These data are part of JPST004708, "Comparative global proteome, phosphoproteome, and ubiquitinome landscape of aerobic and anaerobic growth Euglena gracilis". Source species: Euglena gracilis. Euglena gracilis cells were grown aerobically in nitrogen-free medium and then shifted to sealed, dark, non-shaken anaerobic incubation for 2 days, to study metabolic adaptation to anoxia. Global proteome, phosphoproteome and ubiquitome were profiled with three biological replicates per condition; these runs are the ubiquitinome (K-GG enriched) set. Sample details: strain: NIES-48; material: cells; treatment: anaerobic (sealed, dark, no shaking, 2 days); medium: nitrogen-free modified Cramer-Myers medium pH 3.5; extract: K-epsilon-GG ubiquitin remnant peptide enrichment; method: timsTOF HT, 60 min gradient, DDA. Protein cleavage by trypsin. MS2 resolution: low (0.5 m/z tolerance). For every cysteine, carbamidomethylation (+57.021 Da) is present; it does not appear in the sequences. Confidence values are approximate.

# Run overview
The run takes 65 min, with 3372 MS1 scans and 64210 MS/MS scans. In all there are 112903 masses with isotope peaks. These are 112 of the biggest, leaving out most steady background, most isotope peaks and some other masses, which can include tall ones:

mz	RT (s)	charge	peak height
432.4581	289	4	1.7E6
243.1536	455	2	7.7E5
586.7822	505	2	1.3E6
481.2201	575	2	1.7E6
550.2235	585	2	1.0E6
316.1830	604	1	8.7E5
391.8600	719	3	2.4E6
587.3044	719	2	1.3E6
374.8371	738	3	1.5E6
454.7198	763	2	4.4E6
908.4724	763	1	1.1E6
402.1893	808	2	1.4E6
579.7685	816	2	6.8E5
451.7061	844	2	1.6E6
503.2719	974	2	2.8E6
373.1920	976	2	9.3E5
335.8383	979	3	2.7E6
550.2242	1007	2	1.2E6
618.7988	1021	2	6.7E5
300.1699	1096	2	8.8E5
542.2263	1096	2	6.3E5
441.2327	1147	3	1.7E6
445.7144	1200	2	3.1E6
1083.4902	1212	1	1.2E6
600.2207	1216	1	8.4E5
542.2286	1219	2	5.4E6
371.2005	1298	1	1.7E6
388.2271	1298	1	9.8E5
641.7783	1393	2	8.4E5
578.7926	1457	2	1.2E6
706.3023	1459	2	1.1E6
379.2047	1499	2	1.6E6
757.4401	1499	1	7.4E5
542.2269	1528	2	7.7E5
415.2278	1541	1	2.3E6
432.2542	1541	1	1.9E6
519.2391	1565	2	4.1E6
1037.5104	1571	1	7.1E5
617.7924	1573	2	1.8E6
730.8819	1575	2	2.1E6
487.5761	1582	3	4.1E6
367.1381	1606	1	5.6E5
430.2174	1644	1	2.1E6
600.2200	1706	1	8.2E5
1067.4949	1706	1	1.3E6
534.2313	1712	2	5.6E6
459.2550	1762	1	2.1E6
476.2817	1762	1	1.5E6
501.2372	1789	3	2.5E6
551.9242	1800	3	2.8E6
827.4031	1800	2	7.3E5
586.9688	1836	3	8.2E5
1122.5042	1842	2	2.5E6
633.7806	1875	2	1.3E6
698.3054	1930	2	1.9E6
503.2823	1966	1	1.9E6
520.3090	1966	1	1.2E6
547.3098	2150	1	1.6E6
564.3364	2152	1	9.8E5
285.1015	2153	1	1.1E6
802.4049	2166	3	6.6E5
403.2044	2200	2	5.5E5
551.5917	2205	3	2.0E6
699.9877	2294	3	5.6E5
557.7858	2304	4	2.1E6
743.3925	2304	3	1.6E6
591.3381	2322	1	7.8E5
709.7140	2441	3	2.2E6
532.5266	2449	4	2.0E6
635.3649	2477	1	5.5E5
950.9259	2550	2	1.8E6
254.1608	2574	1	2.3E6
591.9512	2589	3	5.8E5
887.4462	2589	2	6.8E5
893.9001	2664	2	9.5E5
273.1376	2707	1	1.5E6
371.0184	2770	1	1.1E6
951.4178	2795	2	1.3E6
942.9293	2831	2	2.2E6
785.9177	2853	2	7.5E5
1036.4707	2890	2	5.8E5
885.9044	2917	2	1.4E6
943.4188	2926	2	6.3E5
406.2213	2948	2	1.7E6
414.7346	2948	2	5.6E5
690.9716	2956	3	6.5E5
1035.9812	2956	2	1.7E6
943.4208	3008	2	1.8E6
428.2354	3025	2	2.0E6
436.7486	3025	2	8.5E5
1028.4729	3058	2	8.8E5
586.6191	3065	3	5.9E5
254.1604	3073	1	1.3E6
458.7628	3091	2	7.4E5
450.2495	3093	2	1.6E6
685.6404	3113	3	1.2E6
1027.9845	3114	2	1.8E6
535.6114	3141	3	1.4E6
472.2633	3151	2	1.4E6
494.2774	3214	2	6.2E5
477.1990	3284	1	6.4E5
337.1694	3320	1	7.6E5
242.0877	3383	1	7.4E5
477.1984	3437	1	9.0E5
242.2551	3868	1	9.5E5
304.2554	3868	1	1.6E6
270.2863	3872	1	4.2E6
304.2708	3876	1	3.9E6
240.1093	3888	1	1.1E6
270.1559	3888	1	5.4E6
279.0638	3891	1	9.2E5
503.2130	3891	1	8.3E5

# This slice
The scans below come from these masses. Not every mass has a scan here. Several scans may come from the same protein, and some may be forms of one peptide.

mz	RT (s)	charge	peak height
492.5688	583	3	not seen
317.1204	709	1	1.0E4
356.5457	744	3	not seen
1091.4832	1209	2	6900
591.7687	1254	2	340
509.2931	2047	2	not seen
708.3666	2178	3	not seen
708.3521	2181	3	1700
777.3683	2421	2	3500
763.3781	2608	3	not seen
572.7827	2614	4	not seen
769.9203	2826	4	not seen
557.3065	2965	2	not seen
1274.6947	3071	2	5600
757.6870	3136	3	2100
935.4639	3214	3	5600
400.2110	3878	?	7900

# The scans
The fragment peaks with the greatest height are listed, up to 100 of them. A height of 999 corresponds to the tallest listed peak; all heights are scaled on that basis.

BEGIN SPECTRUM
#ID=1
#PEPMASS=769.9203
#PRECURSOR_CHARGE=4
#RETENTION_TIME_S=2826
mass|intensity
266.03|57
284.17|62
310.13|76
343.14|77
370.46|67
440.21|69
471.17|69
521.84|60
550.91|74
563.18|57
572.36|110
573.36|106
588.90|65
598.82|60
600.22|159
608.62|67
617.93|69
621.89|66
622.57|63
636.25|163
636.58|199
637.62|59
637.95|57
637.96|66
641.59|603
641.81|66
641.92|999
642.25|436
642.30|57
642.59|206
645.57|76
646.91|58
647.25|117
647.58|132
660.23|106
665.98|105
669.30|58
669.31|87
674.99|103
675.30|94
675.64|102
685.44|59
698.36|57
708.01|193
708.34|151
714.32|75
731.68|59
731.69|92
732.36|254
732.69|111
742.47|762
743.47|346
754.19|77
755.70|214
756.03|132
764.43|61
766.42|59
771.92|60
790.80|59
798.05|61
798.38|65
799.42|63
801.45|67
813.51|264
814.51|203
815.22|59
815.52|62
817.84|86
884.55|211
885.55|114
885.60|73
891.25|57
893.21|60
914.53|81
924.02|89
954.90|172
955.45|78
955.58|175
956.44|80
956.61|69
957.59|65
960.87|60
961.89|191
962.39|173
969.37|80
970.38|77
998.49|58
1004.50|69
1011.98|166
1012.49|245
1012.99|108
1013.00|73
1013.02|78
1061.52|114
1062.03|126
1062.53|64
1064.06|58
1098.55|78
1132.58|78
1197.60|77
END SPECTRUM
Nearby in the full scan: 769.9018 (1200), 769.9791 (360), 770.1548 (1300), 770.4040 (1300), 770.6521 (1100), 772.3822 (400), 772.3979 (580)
What each peak is:
mz,ion
884.55,y8
955.58,y9
669.31,b5
642.25,b11++
1062.03,b18++
572.36,y5-NH3
708.34,b18+++ or b12++
885.55,y8 13C
Leading candidate: AEPK[GG]ESLKANTMFHRGLPAPVVLLSTR
Certainty: 0.15
Not ruled out: AEPKESLK[GG]ANTMFHRGLPAPVVLLSTR, 0.10
Same sequence; the site is what is uncertain.
From: Beta-1,3-glucan phosphorylase (P1, A0A8D4WWT7, Euglena gracilis), if the peptide is right

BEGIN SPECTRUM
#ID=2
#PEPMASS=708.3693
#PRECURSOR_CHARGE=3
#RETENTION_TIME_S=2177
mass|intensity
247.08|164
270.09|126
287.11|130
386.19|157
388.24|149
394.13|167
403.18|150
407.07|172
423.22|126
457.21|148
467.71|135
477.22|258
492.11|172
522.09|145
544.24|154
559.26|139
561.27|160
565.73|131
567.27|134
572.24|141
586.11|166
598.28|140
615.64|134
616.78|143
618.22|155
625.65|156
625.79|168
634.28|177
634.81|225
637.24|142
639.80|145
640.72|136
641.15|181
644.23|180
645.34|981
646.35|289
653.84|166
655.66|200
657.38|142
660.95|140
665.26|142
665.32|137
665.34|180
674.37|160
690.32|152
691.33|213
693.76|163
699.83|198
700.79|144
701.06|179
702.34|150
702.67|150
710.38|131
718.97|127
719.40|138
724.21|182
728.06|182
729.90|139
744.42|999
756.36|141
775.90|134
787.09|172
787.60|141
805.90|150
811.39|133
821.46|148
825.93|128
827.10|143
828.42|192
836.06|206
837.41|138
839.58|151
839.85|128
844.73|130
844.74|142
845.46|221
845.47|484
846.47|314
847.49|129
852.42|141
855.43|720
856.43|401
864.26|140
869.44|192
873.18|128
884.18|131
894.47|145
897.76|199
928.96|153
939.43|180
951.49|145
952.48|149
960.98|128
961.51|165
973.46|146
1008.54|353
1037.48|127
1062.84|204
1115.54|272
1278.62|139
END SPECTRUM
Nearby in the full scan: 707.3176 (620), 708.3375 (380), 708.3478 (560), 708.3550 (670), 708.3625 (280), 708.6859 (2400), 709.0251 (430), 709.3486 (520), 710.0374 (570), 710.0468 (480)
What each peak is:
mz,ion
645.34,y4
744.42,y5
845.47,y6
1008.54,y7
634.81,y9++
855.43,b8
952.48,b9
1115.54,b10
1278.62,b11
639.80,b11++
828.42,y6-NH3
690.32,b12++ or b7-H2O
646.35,y4 13C
846.47,y6 13C
856.43,b8 13C
Leading candidate: VSAEHALFPYYTVDK[GG]IR
Certainty: 0.90
From: Beta-1,3-glucan phosphorylase (P1, A0A8D4WWT7, Euglena gracilis)

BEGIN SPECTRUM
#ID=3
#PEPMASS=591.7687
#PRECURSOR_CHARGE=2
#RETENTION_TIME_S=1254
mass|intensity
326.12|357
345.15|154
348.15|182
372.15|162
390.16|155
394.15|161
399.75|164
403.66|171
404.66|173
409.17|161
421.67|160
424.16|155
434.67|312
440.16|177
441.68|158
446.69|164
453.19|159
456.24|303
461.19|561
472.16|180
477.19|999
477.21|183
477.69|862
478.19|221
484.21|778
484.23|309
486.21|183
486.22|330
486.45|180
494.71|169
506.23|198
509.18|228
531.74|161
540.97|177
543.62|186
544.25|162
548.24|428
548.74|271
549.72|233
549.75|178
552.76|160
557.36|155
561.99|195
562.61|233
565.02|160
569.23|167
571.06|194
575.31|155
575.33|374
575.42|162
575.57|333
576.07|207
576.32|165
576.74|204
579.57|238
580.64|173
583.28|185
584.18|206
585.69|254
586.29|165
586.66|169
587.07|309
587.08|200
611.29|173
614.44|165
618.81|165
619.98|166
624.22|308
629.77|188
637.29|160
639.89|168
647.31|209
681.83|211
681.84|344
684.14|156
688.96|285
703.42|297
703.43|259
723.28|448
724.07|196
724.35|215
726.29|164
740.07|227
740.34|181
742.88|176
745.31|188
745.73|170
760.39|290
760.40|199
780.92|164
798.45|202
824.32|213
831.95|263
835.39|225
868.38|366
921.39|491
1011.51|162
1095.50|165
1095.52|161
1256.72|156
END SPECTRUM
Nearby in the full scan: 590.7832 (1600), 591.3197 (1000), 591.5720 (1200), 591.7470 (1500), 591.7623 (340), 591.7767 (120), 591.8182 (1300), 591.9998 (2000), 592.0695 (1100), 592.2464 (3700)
What each peak is: none made
Leading candidate: not identified

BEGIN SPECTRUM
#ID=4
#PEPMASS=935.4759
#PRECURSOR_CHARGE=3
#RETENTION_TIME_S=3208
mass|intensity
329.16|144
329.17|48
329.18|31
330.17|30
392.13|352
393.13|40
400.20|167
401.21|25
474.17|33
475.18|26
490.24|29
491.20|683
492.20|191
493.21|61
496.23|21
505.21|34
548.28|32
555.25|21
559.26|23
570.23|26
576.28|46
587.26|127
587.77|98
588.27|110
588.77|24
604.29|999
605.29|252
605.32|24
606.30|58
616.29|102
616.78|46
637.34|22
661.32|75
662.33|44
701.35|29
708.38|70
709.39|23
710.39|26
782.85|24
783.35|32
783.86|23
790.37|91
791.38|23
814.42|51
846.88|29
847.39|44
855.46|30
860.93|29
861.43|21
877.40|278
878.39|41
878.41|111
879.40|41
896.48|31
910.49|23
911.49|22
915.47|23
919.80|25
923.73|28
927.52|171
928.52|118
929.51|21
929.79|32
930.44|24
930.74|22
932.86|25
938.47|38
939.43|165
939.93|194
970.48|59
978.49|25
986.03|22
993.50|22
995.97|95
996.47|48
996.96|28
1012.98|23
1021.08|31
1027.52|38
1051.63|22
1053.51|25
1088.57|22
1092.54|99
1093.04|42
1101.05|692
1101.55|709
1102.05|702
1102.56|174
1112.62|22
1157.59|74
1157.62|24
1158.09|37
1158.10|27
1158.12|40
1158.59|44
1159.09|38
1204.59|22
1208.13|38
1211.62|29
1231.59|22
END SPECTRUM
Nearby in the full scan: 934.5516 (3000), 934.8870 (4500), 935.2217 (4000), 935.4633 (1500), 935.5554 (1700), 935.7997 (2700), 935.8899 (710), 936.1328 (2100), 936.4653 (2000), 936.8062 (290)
What each peak is:
mz,ion
896.48,y7
1101.55,y20++
491.20,b4
604.29,b5
701.35,b6
915.47,b8
877.40,b24+++
587.26,b5-NH3
492.20,b4 13C
605.29,b5 13C
Leading candidate: QM[Oxidation]SQLPVDPLLSSALLQAHHEGCTR
Certainty: 0.90
From: RNA helicase (PRP43B, A0AA51UCP8, Euglena gracilis)

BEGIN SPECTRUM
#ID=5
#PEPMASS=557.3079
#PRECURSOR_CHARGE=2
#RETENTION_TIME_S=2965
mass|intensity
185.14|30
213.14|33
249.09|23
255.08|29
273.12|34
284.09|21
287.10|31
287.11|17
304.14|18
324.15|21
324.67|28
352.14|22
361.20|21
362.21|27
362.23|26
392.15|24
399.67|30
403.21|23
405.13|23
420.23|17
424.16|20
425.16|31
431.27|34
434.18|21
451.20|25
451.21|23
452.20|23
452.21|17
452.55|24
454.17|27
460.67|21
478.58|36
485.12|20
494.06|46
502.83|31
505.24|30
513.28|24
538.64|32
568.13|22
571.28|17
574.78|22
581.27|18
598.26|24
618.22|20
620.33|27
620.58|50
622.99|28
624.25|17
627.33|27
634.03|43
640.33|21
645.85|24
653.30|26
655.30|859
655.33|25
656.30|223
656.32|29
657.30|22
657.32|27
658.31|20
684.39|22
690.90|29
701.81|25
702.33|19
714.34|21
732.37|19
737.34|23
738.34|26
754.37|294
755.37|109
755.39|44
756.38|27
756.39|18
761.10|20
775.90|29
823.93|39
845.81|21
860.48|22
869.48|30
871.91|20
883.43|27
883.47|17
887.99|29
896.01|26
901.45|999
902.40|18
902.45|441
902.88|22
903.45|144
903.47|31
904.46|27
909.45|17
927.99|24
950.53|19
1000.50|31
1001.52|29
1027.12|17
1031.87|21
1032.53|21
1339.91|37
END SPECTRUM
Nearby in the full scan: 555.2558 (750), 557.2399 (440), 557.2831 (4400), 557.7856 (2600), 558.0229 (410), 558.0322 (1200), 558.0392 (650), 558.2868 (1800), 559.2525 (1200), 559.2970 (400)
What each peak is:
mz,ion
304.14,y2
451.20,y3
598.26,y4
655.30,y5
754.37,y6
901.45,y7
1000.50,y8
213.14,b2
287.10,y2-NH3
434.18,y3-NH3
737.34,y6-NH3
883.43,y7-H2O
185.14,a2
431.27,a4
755.37,y6 13C
902.40,y7 13C
Leading candidate: IVFVGFFER
Certainty: 0.99
From: Polyadenylate-binding protein (PABP1C, A0AA51UAK5, Euglena gracilis)

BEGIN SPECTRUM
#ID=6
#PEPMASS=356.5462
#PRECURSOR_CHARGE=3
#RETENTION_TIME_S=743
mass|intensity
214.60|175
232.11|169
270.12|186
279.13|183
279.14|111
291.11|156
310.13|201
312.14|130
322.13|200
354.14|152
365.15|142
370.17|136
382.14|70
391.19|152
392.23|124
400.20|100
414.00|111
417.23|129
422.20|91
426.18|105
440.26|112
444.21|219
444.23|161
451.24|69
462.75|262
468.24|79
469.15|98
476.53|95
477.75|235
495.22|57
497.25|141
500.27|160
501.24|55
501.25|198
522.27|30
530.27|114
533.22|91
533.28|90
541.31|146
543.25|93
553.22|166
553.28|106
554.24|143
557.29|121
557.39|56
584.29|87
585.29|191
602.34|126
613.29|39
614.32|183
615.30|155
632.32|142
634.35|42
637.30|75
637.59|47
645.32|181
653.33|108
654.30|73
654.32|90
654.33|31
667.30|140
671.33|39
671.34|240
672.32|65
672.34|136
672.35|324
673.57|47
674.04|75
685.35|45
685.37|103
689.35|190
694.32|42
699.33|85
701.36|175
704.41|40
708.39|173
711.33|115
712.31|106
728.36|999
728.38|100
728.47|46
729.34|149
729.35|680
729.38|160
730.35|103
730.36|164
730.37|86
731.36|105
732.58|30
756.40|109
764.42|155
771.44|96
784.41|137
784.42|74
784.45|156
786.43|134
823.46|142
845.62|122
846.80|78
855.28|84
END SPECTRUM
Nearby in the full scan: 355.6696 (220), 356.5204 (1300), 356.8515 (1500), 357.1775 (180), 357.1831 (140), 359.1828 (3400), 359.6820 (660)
What each peak is: none made
Leading candidate: unidentified

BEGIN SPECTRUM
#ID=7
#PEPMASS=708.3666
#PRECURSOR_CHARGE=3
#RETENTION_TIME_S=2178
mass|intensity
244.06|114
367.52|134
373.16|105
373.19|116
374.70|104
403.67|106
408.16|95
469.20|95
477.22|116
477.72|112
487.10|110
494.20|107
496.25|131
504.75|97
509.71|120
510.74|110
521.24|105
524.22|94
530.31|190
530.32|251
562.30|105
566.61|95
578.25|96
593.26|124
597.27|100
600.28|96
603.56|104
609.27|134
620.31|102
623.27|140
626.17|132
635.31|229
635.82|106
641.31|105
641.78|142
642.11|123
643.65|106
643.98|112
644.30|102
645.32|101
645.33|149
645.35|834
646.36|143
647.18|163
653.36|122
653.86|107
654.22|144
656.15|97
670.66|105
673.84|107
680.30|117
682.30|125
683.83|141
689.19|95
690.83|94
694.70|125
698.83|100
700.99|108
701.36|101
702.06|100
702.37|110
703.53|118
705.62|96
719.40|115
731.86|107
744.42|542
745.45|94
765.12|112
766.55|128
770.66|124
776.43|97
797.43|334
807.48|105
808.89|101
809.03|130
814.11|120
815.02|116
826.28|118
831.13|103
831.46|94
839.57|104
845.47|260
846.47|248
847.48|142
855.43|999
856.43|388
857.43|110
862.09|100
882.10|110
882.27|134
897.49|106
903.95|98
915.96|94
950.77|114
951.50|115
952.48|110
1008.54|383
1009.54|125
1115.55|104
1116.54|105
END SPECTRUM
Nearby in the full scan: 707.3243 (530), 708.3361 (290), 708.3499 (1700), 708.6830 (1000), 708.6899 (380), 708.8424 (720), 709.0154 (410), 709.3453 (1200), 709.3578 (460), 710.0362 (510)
The same precursor as scan 2 and at about the same time. Shared peaks include scan 2's b8, b10, y4, y5, y6 and y7.
What each peak is:
mz,ion
530.32,y3
645.35,y4
744.42,y5
845.47,y6
1008.54,y7
765.12,y11++
524.22,b5
855.43,b8
1115.55,b10
797.43,b14++
646.36,y4 13C
745.45,y5 13C
856.43,b8 13C
1009.54,y7 13C
Leading candidate: VSAEHALFPYYTVDK[GG]IR
Certainty: 0.99
From: Beta-1,3-glucan phosphorylase (P1, A0A8D4WWT7, Euglena gracilis)

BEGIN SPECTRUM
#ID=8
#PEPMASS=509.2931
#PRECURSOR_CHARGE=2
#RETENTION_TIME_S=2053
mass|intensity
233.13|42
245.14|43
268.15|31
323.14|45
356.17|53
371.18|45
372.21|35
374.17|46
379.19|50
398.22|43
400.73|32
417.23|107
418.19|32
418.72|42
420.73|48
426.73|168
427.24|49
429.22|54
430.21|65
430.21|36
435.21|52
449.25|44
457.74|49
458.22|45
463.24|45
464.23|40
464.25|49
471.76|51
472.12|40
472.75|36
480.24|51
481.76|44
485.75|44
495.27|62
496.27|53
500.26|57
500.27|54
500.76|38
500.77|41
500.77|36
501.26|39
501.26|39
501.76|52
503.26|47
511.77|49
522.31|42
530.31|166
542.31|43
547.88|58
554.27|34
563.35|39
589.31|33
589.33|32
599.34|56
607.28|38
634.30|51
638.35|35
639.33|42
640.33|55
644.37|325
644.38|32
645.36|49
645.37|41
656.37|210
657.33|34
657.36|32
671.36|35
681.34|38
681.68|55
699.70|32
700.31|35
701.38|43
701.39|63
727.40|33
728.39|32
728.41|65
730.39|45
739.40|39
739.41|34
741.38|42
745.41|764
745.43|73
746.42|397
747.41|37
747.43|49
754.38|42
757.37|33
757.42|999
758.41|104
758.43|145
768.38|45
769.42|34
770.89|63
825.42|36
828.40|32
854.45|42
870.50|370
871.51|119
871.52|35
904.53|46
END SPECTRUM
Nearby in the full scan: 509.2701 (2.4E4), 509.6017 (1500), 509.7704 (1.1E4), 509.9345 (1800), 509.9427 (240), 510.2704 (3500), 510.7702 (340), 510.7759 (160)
What each peak is: none made
Leading candidate: no reliable match

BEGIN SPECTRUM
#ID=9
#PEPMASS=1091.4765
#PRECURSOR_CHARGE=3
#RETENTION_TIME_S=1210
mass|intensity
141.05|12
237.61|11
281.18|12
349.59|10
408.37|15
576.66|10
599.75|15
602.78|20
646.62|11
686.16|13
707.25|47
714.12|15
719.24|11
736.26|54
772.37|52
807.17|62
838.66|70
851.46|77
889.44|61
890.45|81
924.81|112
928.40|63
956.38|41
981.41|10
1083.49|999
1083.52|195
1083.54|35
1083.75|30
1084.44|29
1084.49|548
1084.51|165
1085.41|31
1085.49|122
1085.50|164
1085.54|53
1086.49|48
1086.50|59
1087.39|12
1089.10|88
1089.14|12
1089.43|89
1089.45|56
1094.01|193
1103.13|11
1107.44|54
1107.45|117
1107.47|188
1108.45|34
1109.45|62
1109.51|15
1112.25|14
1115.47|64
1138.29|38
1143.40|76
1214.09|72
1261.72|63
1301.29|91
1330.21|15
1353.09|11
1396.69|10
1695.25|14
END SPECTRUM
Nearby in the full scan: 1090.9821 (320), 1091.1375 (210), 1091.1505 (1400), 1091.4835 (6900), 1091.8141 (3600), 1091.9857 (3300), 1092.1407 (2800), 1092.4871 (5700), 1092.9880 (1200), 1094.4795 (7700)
What each peak is: none made
Leading candidate: unknown

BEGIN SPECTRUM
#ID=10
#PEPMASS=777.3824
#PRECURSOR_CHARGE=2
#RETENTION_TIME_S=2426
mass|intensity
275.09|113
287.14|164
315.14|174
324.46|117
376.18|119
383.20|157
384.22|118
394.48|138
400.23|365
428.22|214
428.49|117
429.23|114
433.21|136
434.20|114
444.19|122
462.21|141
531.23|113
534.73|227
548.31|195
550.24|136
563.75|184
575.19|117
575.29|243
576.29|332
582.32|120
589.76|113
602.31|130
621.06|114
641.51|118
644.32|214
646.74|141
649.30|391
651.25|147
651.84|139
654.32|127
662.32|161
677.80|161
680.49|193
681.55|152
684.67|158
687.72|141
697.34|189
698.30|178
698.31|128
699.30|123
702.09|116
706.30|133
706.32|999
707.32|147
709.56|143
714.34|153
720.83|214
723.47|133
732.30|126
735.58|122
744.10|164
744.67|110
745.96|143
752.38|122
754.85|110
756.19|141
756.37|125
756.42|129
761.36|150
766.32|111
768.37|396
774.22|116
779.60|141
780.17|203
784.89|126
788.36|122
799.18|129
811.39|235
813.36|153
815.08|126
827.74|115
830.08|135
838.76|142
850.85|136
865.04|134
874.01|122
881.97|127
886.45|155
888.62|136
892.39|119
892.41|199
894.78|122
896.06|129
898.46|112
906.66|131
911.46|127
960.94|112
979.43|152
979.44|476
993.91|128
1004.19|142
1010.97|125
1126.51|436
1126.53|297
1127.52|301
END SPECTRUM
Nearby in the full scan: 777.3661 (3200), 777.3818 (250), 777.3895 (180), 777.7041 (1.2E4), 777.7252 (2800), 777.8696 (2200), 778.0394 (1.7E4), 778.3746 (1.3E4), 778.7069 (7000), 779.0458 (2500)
What each peak is:
mz,ion
433.21,y4
649.30,y6
706.32,y7
892.41,y8
979.44,y9
1126.51,y10
315.14,b4
428.22,b5
575.29,b6
662.32,b7
644.32,b7-H2O
287.14,a4
400.23,a5
768.37,precursor-H2O++
707.32,y7 13C
Leading candidate: LSGGIFSWGSENTAK
Certainty: 0.99
From: 40S ribosomal protein S8 (A0A7L5NU62, Euglena gracilis)

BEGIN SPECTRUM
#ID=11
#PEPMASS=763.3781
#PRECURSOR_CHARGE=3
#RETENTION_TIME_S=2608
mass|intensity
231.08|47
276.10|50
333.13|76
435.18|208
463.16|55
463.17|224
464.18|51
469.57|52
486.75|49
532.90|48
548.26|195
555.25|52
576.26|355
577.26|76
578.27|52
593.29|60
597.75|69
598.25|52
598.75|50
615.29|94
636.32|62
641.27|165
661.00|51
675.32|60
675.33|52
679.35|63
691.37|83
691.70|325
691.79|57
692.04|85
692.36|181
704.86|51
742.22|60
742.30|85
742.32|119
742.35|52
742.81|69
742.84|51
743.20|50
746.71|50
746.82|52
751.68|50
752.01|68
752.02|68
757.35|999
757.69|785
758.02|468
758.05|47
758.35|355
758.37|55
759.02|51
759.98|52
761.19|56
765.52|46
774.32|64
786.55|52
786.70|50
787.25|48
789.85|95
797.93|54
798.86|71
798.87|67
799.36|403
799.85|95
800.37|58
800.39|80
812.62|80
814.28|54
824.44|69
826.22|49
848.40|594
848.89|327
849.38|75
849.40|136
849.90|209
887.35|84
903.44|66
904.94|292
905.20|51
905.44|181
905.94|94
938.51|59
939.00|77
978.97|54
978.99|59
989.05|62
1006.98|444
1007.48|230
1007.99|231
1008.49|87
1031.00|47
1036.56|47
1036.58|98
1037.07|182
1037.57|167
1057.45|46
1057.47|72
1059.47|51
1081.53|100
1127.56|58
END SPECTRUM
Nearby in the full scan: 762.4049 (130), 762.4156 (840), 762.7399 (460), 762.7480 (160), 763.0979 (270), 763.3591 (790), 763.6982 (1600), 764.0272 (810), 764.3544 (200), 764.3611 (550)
What each peak is:
mz,ion
887.35,y7
691.70,y12++
742.32,y13++
799.36,y14++
848.40,y15++
904.94,y16++
1006.98,y18++
276.10,b2
333.13,b3
593.29,b5
692.36,b6
1007.48,b9
548.26,b10++
789.85,y14-H2O++
463.17,b4-NH3
576.26,b5-NH3
641.27,y5 or y11++
757.35,precursor-H2O+++
464.18,b4-NH3 13C
577.26,b5-NH3 13C
Leading candidate: QFGFIVLTTSHGIMDHEEAR
Certainty: 0.99
From: 40S small subunit ribosomal protein uS8 (A0A7L5NWM3, Euglena gracilis)

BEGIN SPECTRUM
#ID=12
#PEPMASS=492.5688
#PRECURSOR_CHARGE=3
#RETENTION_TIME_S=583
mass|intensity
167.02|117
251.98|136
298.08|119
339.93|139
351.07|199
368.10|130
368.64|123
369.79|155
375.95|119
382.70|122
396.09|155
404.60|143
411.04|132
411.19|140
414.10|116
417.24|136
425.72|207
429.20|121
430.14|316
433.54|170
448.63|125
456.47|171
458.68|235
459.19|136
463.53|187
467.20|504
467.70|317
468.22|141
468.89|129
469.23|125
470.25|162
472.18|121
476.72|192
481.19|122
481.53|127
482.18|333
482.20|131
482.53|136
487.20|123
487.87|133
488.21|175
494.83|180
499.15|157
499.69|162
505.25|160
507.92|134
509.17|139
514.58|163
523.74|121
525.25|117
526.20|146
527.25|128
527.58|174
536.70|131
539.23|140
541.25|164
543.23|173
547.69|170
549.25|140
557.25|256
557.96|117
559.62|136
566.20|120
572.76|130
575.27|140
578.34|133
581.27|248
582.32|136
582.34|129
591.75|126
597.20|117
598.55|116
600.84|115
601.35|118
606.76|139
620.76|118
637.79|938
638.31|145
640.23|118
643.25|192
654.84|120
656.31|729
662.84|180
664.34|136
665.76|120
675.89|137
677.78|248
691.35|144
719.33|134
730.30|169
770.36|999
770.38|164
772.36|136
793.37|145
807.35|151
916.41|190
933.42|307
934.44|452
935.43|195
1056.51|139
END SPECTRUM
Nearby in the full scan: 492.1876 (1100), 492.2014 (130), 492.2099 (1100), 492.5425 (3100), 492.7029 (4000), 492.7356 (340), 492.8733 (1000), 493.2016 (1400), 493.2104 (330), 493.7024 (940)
What each peak is:
mz,ion
557.25,y5
656.31,y6
770.36,y7
933.42,y8
467.20,y8++
523.74,y9++
637.79,y11++
430.14,b4
543.23,b5
539.23,y5-H2O
298.08,b3-H2O
526.20,b5-NH3
Leading candidate: SNNNIYNVEHSGK
Certainty: 0.99
From: Cytochrome f, chloroplastic (petA, Q8GZR2, Euglena gracilis)

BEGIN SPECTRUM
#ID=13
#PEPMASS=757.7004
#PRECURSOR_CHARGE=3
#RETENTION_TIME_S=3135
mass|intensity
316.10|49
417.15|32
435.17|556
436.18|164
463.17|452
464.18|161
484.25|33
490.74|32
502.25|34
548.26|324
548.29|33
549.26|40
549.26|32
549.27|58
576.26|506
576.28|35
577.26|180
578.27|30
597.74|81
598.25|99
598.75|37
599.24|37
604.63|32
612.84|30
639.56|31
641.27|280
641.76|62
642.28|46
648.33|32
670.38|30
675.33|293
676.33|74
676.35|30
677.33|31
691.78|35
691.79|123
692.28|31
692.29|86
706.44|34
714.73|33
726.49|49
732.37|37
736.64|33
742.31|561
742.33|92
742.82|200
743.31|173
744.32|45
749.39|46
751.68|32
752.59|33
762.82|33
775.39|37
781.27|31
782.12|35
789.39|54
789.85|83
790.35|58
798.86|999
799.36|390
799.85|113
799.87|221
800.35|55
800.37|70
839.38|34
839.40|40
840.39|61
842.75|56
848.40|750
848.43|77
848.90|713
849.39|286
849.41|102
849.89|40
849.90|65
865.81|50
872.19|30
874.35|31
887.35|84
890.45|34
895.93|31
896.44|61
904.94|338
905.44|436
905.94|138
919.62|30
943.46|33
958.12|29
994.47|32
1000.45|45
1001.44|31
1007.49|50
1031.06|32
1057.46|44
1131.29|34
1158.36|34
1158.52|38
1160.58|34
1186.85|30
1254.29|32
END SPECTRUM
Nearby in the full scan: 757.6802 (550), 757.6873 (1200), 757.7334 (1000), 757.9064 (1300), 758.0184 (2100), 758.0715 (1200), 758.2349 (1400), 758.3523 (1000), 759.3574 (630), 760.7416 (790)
Against scan 11, this peptide measures about 17.03 Da lighter. Recurring here: that scan's y7, y12++, y13++, y15++ and y16++. Shifted by that mass: scan 11's b3 to 316.10, b5 to 576.26, b6 to 675.33.
What each peak is:
mz,ion
887.35,y7
1000.45,y8
1057.46,y9
597.74,y10++
691.79,y12++
742.31,y13++
798.86,y14++
848.40,y15++
905.44,y16++
316.10,b3
463.17,b4
576.26,b5
675.33,b6
789.85,y14-H2O++
641.27,y5 or y11++
464.18,b4 13C
676.33,b6 13C
1001.44,y8 13C
Leading candidate: [Gln->pyro-Glu]-QFGFIVLTTSHGIMDHEEAR
Certainty: 0.99
From: 40S small subunit ribosomal protein uS8 (A0A7L5NWM3, Euglena gracilis)

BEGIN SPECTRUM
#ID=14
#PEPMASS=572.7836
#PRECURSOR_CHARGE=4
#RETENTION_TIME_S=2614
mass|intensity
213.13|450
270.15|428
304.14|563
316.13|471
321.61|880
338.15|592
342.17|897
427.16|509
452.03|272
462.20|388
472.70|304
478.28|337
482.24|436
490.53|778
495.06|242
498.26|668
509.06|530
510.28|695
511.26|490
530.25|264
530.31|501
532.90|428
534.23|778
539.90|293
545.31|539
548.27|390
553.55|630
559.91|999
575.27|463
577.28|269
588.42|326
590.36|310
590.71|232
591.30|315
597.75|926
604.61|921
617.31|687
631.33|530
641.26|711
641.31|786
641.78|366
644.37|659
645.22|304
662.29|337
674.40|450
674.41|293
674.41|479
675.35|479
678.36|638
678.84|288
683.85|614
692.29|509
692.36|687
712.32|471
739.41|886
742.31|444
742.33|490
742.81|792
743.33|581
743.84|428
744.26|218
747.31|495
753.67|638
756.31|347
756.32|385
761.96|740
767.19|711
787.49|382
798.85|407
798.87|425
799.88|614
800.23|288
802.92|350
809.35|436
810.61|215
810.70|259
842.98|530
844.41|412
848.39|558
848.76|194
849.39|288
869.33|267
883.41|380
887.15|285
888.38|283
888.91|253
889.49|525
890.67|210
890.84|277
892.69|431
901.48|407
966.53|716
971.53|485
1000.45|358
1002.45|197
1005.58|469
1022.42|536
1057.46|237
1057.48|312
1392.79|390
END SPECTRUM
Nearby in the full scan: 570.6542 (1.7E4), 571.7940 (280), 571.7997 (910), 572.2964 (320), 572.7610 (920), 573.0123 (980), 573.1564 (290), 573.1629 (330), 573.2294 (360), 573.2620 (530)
The same neutral mass as scan 11, in a different charge state and at about the same time. Shared peaks include that scan's b10++, y7, y13++, y14++ and y15++.
What each peak is:
mz,ion
641.31,y5
756.32,y6
887.15,y7
1000.45,y8
1057.48,y9
597.75,y10++
641.78,y11++
742.81,y13++
798.87,y14++
848.39,y15++
548.27,b10++
767.19,b14++
1022.42,b18++
869.33,y7-H2O
674.41,b6-H2O
692.29,b6 or y12++
Leading candidate: QFGFIVLTTSHGIMDHEEAR
Certainty: 0.99
From: 40S small subunit ribosomal protein uS8 (A0A7L5NWM3, Euglena gracilis)

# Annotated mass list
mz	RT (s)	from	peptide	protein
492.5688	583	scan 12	SNNNIYNVEHSGK	petA
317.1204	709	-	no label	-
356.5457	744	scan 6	no label	-
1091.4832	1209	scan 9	no label	-
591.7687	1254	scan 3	no label	-
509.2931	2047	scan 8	no label	-
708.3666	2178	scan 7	VSAEHALFPYYTVDK[GG]IR	Beta-1,3-glucan phosphorylase (A0A8D4WWT7)
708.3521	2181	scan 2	VSAEHALFPYYTVDK[GG]IR	Beta-1,3-glucan phosphorylase (A0A8D4WWT7)
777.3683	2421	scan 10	LSGGIFSWGSENTAK	40S ribosomal protein S8 (A0A7L5NU62)
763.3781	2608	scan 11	QFGFIVLTTSHGIMDHEEAR	40S small subunit ribosomal protein uS8 (A0A7L5NWM3)
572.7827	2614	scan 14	QFGFIVLTTSHGIMDHEEAR	40S small subunit ribosomal protein uS8 (A0A7L5NWM3)
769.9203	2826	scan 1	AEPK[GG]ESLKANTMFHRGLPAPVVLLSTR (only a guess)	Beta-1,3-glucan phosphorylase (A0A8D4WWT7), if the peptide is right
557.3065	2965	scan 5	IVFVGFFER	PABP1C
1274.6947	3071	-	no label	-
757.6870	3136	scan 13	[Gln->pyro-Glu]-QFGFIVLTTSHGIMDHEEAR	40S small subunit ribosomal protein uS8 (A0A7L5NWM3)
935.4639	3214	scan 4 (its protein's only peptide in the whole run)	QM[Oxidation]SQLPVDPLLSSALLQAHHEGCTR	PRP43B (rests on one peptide)
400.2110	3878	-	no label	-